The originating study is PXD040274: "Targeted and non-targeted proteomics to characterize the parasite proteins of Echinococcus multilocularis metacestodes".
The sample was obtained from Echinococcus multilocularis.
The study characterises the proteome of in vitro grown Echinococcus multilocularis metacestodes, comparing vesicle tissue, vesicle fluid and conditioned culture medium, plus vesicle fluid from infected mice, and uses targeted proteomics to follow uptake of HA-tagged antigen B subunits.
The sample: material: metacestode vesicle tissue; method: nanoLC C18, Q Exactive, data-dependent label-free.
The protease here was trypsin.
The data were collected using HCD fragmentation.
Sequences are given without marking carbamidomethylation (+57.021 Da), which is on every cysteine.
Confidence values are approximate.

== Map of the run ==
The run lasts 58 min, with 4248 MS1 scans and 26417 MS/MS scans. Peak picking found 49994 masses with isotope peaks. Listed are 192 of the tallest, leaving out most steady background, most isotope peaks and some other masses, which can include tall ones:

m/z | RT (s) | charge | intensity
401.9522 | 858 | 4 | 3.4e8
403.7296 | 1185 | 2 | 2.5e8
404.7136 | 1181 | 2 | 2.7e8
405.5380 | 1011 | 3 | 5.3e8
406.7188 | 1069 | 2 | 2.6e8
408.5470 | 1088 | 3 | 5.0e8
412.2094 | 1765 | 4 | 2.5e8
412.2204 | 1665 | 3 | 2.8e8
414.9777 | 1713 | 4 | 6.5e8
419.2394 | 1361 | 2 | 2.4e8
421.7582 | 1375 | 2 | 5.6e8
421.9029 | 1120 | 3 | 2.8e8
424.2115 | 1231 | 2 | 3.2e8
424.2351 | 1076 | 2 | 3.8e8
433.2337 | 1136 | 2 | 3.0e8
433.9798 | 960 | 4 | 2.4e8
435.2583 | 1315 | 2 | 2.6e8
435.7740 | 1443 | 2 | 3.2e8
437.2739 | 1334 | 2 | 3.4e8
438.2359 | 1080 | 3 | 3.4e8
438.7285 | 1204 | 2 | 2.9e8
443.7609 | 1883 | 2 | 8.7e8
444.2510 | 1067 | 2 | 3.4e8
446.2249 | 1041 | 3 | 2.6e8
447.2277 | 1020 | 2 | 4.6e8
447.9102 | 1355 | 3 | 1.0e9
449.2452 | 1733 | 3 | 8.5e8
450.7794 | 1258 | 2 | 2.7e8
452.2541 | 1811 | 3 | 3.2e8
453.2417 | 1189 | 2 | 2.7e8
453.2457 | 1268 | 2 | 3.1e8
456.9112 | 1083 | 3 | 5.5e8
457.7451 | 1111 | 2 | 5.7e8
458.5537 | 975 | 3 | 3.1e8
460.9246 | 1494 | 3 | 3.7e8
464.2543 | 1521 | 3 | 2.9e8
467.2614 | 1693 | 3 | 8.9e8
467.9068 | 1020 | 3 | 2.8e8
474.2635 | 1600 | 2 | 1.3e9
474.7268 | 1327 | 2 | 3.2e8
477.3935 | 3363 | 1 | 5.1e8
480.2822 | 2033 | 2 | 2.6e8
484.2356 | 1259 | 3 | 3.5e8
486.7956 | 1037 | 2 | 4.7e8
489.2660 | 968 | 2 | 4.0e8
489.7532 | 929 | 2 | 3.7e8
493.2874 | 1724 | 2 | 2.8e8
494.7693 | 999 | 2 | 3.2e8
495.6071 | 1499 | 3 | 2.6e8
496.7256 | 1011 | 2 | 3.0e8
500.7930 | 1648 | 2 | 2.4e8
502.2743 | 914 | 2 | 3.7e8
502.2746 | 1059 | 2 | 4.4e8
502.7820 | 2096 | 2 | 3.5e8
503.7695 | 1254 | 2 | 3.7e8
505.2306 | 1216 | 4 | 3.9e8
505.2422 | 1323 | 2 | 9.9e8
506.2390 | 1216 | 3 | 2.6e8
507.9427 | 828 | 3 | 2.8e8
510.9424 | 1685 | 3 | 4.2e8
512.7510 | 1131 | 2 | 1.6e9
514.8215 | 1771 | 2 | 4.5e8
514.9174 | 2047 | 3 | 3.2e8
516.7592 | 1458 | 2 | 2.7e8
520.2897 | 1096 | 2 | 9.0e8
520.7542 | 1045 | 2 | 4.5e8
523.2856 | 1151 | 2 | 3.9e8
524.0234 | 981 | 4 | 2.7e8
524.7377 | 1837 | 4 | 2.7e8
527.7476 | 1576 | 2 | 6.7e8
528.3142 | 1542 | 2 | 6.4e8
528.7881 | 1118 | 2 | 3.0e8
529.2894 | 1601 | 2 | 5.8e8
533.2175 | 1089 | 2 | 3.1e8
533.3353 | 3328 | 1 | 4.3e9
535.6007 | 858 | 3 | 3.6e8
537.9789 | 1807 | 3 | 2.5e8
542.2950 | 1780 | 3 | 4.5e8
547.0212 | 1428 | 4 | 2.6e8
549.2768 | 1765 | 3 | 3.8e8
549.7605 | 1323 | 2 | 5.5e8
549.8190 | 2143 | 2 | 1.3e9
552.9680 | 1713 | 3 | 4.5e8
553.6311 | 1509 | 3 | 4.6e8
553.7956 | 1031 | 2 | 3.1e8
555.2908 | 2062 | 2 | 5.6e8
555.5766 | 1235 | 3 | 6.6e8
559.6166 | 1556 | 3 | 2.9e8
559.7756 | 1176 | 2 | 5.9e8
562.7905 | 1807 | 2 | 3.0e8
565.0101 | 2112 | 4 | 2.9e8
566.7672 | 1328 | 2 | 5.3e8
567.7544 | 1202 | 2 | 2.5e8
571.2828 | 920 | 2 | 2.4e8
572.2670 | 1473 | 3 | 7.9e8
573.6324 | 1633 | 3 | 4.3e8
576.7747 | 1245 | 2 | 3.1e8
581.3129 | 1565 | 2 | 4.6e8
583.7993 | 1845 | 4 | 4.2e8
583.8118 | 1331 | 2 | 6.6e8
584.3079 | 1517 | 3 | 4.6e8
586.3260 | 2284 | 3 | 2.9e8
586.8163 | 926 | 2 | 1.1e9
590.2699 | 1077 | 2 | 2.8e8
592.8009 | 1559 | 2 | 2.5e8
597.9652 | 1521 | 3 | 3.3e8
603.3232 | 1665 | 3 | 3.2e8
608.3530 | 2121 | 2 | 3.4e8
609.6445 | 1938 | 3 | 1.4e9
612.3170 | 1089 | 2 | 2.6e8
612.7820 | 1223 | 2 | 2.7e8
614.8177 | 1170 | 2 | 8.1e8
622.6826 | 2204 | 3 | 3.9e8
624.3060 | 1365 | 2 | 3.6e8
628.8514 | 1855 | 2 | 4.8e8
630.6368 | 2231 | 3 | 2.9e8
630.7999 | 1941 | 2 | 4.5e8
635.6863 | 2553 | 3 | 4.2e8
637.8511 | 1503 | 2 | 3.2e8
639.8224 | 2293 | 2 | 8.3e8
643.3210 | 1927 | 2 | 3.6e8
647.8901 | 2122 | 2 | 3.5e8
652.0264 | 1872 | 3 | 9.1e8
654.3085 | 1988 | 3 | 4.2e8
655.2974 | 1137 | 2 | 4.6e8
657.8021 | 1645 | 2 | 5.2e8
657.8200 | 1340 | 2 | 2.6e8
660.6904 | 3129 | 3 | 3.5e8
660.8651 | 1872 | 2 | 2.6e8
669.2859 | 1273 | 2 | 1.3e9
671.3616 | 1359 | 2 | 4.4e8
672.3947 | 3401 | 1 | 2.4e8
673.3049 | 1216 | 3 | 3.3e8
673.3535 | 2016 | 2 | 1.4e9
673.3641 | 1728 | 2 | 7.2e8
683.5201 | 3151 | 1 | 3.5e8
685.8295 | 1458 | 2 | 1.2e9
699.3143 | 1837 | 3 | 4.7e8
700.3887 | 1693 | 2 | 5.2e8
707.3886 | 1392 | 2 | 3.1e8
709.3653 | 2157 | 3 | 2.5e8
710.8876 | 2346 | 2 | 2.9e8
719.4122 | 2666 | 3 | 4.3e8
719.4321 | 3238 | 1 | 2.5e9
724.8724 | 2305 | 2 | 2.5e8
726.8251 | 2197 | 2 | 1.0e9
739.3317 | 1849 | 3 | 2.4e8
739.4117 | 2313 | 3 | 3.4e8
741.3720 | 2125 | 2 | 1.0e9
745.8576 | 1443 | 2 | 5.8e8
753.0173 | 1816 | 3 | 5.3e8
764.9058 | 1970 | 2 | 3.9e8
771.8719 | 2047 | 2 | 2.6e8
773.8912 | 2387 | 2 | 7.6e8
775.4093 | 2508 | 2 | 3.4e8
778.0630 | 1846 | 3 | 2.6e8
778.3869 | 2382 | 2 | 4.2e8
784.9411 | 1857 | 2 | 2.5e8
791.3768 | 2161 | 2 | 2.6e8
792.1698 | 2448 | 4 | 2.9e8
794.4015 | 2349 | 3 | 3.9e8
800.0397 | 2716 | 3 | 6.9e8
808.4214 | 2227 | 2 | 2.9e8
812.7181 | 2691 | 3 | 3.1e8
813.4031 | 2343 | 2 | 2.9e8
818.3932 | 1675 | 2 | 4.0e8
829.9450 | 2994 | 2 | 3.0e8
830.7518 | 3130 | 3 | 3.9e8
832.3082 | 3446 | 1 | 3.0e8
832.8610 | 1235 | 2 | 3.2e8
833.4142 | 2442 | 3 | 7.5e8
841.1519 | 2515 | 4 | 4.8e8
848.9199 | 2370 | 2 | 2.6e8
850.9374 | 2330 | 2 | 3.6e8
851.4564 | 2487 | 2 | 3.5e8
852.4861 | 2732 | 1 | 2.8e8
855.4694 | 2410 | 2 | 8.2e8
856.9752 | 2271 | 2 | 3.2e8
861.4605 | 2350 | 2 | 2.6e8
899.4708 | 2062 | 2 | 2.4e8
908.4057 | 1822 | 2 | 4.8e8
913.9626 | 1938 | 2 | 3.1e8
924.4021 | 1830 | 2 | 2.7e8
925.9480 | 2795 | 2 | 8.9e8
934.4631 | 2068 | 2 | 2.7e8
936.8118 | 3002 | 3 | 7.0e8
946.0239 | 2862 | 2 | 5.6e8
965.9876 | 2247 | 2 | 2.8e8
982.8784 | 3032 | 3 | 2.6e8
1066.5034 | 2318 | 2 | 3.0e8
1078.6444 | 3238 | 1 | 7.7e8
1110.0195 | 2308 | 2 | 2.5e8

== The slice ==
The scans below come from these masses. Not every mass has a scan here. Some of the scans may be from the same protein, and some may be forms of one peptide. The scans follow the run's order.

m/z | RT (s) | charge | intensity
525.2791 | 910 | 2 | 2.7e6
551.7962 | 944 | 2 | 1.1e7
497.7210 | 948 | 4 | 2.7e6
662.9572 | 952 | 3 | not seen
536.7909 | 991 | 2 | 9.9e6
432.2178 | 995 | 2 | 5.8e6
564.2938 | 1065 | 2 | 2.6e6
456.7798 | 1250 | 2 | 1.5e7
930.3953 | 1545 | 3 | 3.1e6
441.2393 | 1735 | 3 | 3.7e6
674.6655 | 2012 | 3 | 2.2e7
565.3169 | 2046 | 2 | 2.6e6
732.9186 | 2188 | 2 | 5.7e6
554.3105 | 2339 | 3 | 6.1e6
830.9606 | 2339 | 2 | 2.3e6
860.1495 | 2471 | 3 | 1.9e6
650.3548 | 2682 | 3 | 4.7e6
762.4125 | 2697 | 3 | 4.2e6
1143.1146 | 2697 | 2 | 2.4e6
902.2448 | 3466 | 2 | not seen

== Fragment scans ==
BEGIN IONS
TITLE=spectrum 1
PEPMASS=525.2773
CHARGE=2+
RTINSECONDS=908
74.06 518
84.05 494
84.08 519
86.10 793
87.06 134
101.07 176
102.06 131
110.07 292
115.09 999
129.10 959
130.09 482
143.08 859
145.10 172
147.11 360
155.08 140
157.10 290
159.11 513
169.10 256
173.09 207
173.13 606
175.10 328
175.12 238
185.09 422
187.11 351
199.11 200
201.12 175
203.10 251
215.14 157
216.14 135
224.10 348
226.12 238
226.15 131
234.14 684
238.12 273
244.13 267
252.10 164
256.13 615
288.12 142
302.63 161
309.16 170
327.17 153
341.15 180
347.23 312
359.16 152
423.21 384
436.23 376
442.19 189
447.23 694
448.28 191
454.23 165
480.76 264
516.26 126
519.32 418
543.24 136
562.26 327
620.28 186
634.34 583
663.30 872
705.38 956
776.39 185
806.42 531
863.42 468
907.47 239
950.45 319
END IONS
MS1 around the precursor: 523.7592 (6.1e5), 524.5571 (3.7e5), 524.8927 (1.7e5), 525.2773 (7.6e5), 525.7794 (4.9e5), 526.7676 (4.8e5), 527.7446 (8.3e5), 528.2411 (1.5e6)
Possible identities: {"AATTADATISK": "99%"}
Interpreted peaks:
74.06: immonium T
84.08: immonium K-17
86.10: immonium L/I
115.09: a2
129.10: y1-18
130.09: y1-17
143.08: b2
147.11: y1
216.14: a3
226.12: b3-18
234.14: y2
244.13: b3
288.12: TAD internal
327.17: b4-18
347.23: y3
359.16: TADA internal
480.76: y10-18^2
519.32: y5
634.34: y6
705.38: y7
806.42: y8
907.47: y9

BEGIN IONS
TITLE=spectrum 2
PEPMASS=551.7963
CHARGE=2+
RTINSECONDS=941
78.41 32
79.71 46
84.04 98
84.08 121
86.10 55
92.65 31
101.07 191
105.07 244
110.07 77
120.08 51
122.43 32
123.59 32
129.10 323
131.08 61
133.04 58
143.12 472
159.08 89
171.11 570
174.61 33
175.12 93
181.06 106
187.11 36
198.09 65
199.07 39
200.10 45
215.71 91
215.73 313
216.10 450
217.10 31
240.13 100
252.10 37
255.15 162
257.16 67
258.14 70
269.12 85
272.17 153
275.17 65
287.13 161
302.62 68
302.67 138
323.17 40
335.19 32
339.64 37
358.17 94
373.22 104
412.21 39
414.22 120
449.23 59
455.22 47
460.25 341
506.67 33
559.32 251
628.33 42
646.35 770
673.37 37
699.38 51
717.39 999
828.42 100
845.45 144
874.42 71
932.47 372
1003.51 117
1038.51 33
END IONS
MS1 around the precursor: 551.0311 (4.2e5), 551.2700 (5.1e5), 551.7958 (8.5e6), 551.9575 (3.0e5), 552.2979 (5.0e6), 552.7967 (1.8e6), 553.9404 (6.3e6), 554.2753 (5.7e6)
Possible identities: {"VASQASVSTPR": "99%"}
Interpreted peaks:
84.04: immonium Q-17
101.07: immonium Q
131.08: AS-28 internal
143.12: a2
159.08: AS internal
171.11: b2
175.12: y1
187.11: SV internal
198.09: SQ-18 internal
200.10: QA internal
216.10: SQ internal
240.13: b3-18
255.15: y2-17
258.14: b3
269.12: ASQ-18 internal
272.17: y2
287.13: ASQ internal
358.17: ASQA internal
373.22: y3
414.22: y8-18^2
460.25: y4
559.32: y5
628.33: y6-18
646.35: y6
699.38: y7-18
717.39: y7
828.42: y8-17
845.45: y8
932.47: y9
1003.51: y10

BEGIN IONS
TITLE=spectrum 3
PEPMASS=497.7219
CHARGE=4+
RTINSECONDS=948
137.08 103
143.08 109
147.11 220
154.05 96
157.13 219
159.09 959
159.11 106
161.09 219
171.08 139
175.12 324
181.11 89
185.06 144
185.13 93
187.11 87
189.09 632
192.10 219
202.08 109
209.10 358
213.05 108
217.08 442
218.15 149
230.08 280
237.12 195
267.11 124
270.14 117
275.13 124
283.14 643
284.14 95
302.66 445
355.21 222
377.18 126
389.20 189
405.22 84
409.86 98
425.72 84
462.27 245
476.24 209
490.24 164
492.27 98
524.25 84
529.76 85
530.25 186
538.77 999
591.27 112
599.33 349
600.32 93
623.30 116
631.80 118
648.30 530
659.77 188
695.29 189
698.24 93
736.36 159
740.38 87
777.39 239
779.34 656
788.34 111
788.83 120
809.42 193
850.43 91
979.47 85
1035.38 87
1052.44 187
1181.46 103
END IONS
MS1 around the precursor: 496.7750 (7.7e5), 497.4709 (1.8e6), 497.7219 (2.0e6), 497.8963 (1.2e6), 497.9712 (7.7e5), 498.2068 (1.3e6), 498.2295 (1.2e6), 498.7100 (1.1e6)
Possible identities: {"FYTSVAHESNDDEHHAK selected as M+1": "99%"}
Interpreted peaks:
147.11: y1
218.15: y2
283.14: a2
355.21: y3
492.27: y4
659.77: y11^2
695.29: y12^2
779.34: y14-18^2
788.34: y14^2
1052.44: y9
1181.46: y10

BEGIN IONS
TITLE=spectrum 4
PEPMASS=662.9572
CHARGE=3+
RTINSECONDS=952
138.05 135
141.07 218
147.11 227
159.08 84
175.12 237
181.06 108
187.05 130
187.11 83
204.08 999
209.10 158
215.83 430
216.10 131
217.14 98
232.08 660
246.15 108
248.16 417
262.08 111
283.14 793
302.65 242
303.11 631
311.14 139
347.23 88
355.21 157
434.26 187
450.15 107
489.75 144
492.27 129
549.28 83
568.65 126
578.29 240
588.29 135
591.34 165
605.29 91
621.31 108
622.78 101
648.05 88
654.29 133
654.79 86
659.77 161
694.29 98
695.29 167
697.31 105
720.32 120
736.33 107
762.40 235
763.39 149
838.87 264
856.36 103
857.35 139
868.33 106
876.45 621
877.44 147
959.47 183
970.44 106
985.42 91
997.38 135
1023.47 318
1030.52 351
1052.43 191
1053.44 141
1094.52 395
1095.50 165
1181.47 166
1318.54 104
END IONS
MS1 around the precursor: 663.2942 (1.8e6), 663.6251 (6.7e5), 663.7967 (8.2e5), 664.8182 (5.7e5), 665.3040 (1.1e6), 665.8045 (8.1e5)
Possible identities: {"FYTSVAHESNDDEHHAK": "99%"}
Interpreted peaks:
147.11: y1
283.14: a2
302.65: y5-17^2
311.14: b2
355.21: y3
492.27: y4
621.31: y5
659.77: y11^2
695.29: y12^2
736.33: y6
838.87: y15^2
1052.43: y9
1181.47: y10
1318.54: y11
Further peaks fit a co-eluting peptide: CAAM(ox)NVNDSVTK (2+, m/z 663.29): b2 232.08, y2 248.16, b3 303.11, y3 347.23, y4 434.26, b4 450.15, y5 549.28, y7 762.40, y9 1023.47

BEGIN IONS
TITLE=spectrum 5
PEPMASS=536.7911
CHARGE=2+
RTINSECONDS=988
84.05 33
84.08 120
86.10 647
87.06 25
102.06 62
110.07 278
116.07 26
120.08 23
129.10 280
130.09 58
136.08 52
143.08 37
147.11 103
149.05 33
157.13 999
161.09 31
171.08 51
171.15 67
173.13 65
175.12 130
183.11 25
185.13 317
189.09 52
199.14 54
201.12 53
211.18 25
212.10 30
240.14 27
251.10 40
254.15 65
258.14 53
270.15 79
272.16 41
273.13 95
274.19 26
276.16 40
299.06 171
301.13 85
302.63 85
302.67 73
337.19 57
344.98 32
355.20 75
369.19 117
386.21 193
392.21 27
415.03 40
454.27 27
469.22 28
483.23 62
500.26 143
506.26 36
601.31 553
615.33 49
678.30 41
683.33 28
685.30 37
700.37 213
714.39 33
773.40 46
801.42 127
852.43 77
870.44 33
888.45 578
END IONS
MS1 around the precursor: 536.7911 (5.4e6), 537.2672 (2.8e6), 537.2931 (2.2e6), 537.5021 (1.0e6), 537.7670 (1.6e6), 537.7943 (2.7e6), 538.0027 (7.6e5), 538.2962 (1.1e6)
Possible identities: {"AISTVTNPNR": "99%"}
Interpreted peaks:
86.10: immonium L/I
87.06: immonium N
157.13: a2
161.09: ST-28 internal
171.08: ST-18 internal
173.13: IS-28 internal
175.12: y1
183.11: IS-18 internal
185.13: b2
189.09: ST internal
201.12: IS internal
212.10: NP internal
254.15: b3-18
272.16: b3
355.20: b4-18
369.19: y3-17
386.21: y3
392.21: y7-18^2
454.27: b5-18
483.23: y4-17
500.26: y4
601.31: y5
700.37: y6
801.42: y7
870.44: y8-18
888.45: y8

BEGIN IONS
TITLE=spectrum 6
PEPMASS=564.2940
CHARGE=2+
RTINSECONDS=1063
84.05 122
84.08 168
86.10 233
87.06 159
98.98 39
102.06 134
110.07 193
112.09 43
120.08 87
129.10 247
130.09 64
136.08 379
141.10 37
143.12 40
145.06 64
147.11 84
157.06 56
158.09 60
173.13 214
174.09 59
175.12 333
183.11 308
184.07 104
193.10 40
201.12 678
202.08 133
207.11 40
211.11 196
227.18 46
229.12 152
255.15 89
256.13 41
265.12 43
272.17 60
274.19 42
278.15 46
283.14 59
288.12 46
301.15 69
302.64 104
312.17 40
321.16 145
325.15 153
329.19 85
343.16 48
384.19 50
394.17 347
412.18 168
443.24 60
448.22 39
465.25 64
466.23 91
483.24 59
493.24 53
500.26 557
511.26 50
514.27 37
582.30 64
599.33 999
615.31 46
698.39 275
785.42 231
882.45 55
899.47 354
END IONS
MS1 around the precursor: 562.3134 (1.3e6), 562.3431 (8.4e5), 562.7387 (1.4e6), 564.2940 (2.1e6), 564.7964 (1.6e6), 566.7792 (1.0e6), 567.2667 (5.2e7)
Possible identities: {"EVNSVVGNGPR": "99%"}
Interpreted peaks:
84.05: immonium E-18
87.06: immonium N
102.06: a1
112.09: immonium R-17
158.09: y1-17
174.09: NS-28 internal
175.12: y1
184.07: NS-18 internal
201.12: a2
202.08: NS internal
211.11: b2-18
229.12: b2
255.15: y2-17
272.17: y2
283.14: VNS-18 internal
301.15: VNS internal
312.17: y3-17
325.15: b3-18
329.19: y3
343.16: b3
412.18: b4-18
443.24: y4
500.26: y5
511.26: b5-18
582.30: y6-17
599.33: y6
698.39: y7
785.42: y8
882.45: y9-17
899.47: y9

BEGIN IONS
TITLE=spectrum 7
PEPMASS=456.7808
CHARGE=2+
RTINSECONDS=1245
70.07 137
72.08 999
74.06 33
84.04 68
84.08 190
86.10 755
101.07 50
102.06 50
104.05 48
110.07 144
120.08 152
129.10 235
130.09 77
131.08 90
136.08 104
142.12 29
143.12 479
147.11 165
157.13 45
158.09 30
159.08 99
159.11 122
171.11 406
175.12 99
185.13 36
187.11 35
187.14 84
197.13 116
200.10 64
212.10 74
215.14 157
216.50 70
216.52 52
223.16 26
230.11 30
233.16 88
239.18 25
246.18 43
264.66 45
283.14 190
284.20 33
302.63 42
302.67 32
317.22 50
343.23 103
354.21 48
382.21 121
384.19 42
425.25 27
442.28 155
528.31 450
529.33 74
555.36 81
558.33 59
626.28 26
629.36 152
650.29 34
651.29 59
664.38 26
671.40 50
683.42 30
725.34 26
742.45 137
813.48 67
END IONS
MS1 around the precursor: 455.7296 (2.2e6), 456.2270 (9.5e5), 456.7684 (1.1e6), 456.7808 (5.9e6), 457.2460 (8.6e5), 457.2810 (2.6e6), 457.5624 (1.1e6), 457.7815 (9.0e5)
Possible identities: {"VALTPNAVK": "99%"}
Interpreted peaks:
70.07: immonium P
72.08: immonium V
74.06: immonium T
84.08: immonium K-17
86.10: immonium L/I
129.10: y1-18
130.09: y1-17
143.12: a2
147.11: y1
157.13: AL-28 internal
171.11: b2
185.13: AL internal
187.14: LT-28 internal
197.13: LT-18 internal
212.10: PN internal
215.14: LT internal
246.18: y2
264.66: y5^2
283.14: PNA internal
284.20: b3
317.22: y3
382.21: PNAV internal
384.19: TPNA internal
528.31: y5
629.36: y6
742.45: y7
813.48: y8

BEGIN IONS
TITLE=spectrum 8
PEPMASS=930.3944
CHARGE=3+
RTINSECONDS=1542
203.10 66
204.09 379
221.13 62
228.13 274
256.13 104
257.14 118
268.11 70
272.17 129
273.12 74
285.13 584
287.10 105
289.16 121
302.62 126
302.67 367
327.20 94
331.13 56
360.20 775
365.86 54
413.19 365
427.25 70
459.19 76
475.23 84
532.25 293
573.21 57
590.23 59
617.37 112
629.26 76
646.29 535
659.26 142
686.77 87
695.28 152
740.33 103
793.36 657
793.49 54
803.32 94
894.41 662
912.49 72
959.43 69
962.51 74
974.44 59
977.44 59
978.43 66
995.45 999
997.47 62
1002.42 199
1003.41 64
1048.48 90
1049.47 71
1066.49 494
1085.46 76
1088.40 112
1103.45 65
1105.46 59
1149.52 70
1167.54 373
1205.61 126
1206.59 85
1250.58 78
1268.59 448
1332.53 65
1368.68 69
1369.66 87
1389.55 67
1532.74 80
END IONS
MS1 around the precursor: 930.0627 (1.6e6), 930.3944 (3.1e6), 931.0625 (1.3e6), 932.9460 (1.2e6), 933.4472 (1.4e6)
Possible identities: none found
Part of the spectrum fits: FHQMDSGQATDNGMTTATTFNGDAGGR (3+, m/z 930.06): b2 285.13, y3 289.16, y4 360.20, b3 413.19, y5 475.23, y6 532.25, y7 646.29, b5 659.26, y8 793.36, y9 894.41, y10 995.45, y11 1066.49, b10 1103.45, y12 1167.54, y13 1268.59, b12 1332.53, b13 1389.55

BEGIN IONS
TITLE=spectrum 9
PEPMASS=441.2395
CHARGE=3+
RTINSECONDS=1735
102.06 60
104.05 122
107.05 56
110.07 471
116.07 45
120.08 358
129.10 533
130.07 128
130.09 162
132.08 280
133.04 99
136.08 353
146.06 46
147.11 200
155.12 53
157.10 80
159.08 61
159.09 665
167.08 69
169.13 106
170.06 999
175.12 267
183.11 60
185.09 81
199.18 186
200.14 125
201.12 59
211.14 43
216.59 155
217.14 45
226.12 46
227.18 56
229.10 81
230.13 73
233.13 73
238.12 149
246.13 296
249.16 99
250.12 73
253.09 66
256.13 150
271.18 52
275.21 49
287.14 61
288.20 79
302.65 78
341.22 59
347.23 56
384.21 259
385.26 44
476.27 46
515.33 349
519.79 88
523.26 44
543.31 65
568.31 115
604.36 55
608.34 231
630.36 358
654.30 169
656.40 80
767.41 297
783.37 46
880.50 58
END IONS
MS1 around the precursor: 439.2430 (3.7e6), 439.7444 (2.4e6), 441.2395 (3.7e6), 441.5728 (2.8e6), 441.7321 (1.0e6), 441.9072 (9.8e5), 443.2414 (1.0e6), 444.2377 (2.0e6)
Possible identities: {"WPSALHDGAVLR": "99%"}
Interpreted peaks:
110.07: immonium H
159.09: immonium W
175.12: y1
238.12: PSA-18 internal
256.13: PSA internal
271.18: y2-17
288.20: y2
341.22: GAVL internal
384.21: y7^2
476.27: y9^2
515.33: y5
519.79: y10^2
568.31: y11^2
630.36: y6
767.41: y7
880.50: y8

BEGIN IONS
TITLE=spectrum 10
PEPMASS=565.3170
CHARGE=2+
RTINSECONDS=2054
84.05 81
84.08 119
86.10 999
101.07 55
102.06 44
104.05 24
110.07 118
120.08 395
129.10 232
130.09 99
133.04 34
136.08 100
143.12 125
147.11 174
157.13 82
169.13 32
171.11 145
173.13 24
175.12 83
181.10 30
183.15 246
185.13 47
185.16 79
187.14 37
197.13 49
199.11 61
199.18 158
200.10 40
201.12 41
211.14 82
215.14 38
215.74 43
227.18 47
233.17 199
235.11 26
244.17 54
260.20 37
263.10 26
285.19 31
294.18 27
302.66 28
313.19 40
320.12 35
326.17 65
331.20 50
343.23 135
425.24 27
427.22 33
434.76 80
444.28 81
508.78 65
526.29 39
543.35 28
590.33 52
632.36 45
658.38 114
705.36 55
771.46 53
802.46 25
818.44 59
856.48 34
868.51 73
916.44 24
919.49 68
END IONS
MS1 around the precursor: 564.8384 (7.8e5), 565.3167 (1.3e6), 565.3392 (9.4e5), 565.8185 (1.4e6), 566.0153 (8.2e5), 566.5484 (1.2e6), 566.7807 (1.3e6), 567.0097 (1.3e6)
Possible identities: {"LPTLDMAQLK": "99%"}
Interpreted peaks:
84.05: immonium Q-17
84.08: immonium K-17
86.10: immonium L/I
101.07: immonium Q
104.05: immonium M
129.10: y1-18
130.09: y1-17
147.11: y1
183.15: a2
211.14: b2
260.20: y2
294.18: b3-18
313.19: AQL internal
427.22: PTLD internal
508.78: y9^2
590.33: y5
705.36: y6
818.44: y7
919.49: y8

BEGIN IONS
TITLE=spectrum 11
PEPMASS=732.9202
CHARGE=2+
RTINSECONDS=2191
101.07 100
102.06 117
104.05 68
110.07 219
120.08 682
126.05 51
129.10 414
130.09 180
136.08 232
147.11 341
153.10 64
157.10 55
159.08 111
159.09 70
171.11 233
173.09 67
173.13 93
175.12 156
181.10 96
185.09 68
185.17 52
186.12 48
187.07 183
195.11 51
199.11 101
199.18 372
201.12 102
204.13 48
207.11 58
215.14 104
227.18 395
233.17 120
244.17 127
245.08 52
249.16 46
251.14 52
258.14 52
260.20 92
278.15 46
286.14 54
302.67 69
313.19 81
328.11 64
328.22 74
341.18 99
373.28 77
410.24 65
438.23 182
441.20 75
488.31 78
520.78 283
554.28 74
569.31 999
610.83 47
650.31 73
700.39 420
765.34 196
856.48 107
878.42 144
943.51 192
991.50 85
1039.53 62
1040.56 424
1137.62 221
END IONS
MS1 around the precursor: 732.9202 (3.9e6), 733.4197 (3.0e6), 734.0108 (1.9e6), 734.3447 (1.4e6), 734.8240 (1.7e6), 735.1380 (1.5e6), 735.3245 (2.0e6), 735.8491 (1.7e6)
Possible identities: {"LLTPPSGVPDDLIK": "99%"}
Interpreted peaks:
129.10: y1-18
130.09: y1-17
147.11: y1
157.10: GV internal
171.11: TP-28 internal
181.10: TP-18 internal
185.09: PS internal
195.11: PP internal
199.11: TP internal
199.18: a2
215.14: LT internal
227.18: b2
260.20: y2
328.11: PDD internal
328.22: b3
341.18: PSGV internal
373.28: y3
438.23: PPSGV internal
441.20: PDDL internal
488.31: y4
520.78: y10^2
554.28: PDDLI internal
569.31: y11^2
610.83: y12-18^2
700.39: y6
856.48: y8
943.51: y9
1040.56: y10
1137.62: y11

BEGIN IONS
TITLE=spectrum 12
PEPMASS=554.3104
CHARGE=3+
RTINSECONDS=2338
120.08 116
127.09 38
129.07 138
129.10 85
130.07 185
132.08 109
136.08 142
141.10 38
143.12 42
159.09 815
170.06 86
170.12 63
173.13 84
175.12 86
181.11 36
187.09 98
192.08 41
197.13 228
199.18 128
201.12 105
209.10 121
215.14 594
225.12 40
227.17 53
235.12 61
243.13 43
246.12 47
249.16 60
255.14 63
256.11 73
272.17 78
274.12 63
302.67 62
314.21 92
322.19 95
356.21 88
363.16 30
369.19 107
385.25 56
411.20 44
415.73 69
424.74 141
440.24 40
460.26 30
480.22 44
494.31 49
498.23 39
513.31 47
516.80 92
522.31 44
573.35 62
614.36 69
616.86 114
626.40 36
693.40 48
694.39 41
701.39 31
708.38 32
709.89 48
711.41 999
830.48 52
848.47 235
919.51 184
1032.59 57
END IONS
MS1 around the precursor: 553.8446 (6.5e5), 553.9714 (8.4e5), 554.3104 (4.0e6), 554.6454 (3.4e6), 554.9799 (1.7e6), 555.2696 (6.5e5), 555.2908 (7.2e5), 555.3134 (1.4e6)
Possible identities: {"EIWSLLAHPTQLPR": "99%"}
Interpreted peaks:
159.09: immonium W
173.13: SL-28 internal
175.12: y1
181.11: AH-28 internal
199.18: LL-28 internal
201.12: SL internal
209.10: AH internal
215.14: a2
225.12: b2-18
227.17: LL internal
235.12: HP internal
243.13: b2
246.12: WS-28 internal
255.14: y2-17
256.11: WS-18 internal
272.17: y2
274.12: WS internal
314.21: SLL internal
322.19: LAH internal
356.21: y6^2
385.25: y3
411.20: b3-18
415.73: y7-18^2
424.74: y7^2
460.26: y8^2
498.23: b4-18
513.31: y4
516.80: y9^2
573.35: y10^2
614.36: y5
616.86: y11^2
693.40: y6-18
694.39: y6-17
701.39: y12-17^2
709.89: y12^2
711.41: y6
848.47: y7
919.51: y8
1032.59: y9

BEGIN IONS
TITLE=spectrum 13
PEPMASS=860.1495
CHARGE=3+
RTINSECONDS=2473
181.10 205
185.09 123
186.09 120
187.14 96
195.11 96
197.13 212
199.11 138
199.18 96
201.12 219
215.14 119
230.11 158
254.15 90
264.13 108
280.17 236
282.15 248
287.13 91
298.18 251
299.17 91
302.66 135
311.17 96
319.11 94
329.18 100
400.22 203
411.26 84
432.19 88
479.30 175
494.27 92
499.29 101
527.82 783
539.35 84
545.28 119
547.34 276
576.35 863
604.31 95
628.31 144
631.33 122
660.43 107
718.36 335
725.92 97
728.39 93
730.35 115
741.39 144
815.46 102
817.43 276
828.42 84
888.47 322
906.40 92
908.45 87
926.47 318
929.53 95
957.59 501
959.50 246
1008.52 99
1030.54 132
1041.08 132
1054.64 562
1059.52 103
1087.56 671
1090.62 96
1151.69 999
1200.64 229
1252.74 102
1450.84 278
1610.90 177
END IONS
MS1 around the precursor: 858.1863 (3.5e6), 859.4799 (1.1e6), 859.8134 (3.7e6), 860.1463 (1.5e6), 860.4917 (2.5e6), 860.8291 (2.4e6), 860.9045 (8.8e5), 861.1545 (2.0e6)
Possible identities: {"ISPVTGCLLGQPTTPPPSLLPFKR selected as M+2": "90%"}
Interpreted peaks:
181.10: PT-18 internal
185.09: SP internal
186.09: GQ internal
195.11: PP internal
197.13: PV internal
199.11: PT internal
201.12: b2
264.13: PPS-18 internal
280.17: b3-18
282.15: PPS internal
298.18: b3
299.17: LGQ internal
319.11: TGC internal
411.26: PSLL internal
479.30: y8^2
527.82: y9^2
547.34: y4
576.35: y10^2
628.31: PVTGCL internal
725.92: y13^2
828.42: b8
957.59: y8
1054.64: y9
1151.69: y10
1252.74: y11
1450.84: y13

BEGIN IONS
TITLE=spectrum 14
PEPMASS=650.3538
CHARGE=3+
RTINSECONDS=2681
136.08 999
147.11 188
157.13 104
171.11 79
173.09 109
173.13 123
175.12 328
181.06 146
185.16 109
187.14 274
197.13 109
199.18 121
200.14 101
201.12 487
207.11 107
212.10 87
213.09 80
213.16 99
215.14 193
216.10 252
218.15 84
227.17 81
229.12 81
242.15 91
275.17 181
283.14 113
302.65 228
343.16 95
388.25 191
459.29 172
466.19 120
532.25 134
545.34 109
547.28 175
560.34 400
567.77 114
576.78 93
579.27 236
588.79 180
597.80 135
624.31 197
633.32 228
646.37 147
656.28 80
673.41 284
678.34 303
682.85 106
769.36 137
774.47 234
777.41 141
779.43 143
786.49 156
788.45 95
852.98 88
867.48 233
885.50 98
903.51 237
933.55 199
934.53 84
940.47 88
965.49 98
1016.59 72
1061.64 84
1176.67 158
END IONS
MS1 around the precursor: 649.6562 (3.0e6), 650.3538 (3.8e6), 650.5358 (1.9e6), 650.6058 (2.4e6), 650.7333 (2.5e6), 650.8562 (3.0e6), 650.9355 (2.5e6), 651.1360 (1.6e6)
Possible identities: {"SQGTGGTALDKFLQSVIAR": "90%"}
Interpreted peaks:
175.12: y1
216.10: b2
545.34: y5
779.43: y15-18^2
786.49: y7
788.45: y15^2
867.48: y17^2
933.55: y8
1061.64: y9
1176.67: y10

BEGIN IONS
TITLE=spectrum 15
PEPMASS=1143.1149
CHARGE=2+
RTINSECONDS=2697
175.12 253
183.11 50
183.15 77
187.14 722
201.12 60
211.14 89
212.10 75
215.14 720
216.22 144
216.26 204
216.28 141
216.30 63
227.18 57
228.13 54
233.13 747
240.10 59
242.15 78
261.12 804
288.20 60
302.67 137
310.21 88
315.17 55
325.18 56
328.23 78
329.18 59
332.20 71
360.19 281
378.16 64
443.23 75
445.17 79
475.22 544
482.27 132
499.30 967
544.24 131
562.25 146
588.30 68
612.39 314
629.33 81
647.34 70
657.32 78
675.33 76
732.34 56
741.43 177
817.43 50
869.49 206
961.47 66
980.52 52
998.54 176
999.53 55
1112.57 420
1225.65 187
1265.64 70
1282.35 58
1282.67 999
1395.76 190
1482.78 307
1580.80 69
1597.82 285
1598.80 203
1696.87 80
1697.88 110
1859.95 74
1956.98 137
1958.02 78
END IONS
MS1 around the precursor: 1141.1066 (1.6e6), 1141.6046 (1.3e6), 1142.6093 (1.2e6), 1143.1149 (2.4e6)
Possible identities: {"TLLPYVDSIGLNEQELPNLR selected as M+1": "99%"}
Interpreted peaks:
175.12: y1
183.11: SI-18 internal
183.15: LP-28 internal
187.14: a2
201.12: SI internal
211.14: LP internal
212.10: PN internal
215.14: b2
227.18: LL internal
228.13: LN internal
233.13: PY-28 internal
261.12: PY internal
288.20: y2
310.21: b3-18
325.18: LPN internal
328.23: b3
360.19: PYV internal
378.16: YVD internal
475.22: PYVD internal
482.27: y4-17
499.30: y4
562.25: PYVDS internal
612.39: y5
675.33: PYVDSI internal
741.43: y6
869.49: y7
980.52: y8-18
998.54: y8
1112.57: y9
1225.65: y10
1265.64: y11-17
1282.67: y11
1395.76: y12
1482.78: y13
1580.80: y14-17
1597.82: y14
1696.87: y15
1697.88: y15 M+1
1859.95: y16
1956.98: y17

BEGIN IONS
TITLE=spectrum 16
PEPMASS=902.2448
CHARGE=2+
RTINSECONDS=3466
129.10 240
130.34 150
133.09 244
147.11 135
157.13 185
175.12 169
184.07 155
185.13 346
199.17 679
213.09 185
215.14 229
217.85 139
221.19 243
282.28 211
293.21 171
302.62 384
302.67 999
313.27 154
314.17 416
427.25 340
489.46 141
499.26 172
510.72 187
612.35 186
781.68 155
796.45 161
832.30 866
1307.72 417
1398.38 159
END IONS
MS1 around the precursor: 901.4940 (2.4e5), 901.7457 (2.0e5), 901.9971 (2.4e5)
Possible identities: no reliable match

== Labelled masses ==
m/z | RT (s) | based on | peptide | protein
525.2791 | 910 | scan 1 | AATTADATISK | NAD(P) transhydrogenase, mitochondrial (A0A068Y5L2)
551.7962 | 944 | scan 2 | VASQASVSTPR | ADP dependent glucokinase (A0A068Y725)
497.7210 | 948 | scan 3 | FYTSVAHESNDDEHHAK selected as M+1 | Rab11 family interacting protein 4A (A0A068Y9A2)
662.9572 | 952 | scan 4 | FYTSVAHESNDDEHHAK | Rab11 family interacting protein 4A (A0A068Y9A2)
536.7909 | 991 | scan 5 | AISTVTNPNR | ADP dependent glucokinase (A0A068Y725)
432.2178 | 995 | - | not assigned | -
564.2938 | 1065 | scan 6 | EVNSVVGNGPR | Rab11 family interacting protein 4A (A0A068Y9A2)
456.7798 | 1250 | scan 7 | VALTPNAVK | NAD(P) transhydrogenase, mitochondrial (A0A068Y5L2)
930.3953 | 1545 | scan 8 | not assigned | -
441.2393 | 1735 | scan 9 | WPSALHDGAVLR | ADP dependent glucokinase (A0A068Y725)
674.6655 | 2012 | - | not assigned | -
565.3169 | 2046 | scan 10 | LPTLDMAQLK | Indoleamine 23 dioxygenase 2 (A0A068Y8F7)
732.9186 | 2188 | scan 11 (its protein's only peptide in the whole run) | LLTPPSGVPDDLIK | Calponin (A0A068Y8M5) (rests on one peptide)
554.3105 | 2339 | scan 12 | EIWSLLAHPTQLPR | ADP dependent glucokinase (A0A068Y725)
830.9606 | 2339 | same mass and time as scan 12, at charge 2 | EIWSLLAHPTQLPR | ADP dependent glucokinase (A0A068Y725)
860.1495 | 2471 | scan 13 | ISPVTGCLLGQPTTPPPSLLPFKR selected as M+2 | Indoleamine 23 dioxygenase 2 (A0A068Y8F7)
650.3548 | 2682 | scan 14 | SQGTGGTALDKFLQSVIAR | Indoleamine 23 dioxygenase 2 (A0A068Y8F7)
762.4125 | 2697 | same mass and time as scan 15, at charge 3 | TLLPYVDSIGLNEQELPNLR selected as M+1 | ADP dependent glucokinase (A0A068Y725)
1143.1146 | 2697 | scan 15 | TLLPYVDSIGLNEQELPNLR selected as M+1 | ADP dependent glucokinase (A0A068Y725)
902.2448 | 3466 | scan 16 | not assigned | -

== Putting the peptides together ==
- Scans 1 and 7: 2 peptides of NAD(P) transhydrogenase, mitochondrial (A0A068Y5L2). These scans cover residues 29-39 and 60-68 of its 1078 residues.
- Scans 2, 5, 9, 12 and 15: 5 peptides of ADP dependent glucokinase (EmuJ_000539900, A0A068Y725). These scans cover residues 140-149, 340-359, 367-377, 387-400 and 500-511 of its 588 residues.
- Scans 3, 4 and 6: 2 peptides of Rab11 family interacting protein 4A (A0A068Y9A2). These scans cover residues 35-51 and 352-362 of its 496 residues.
- Scans 10, 13 and 14: 3 peptides of Indoleamine 23 dioxygenase 2 (A0A068Y8F7). These scans cover residues 9-32, 53-62 and 373-391 of its 399 residues.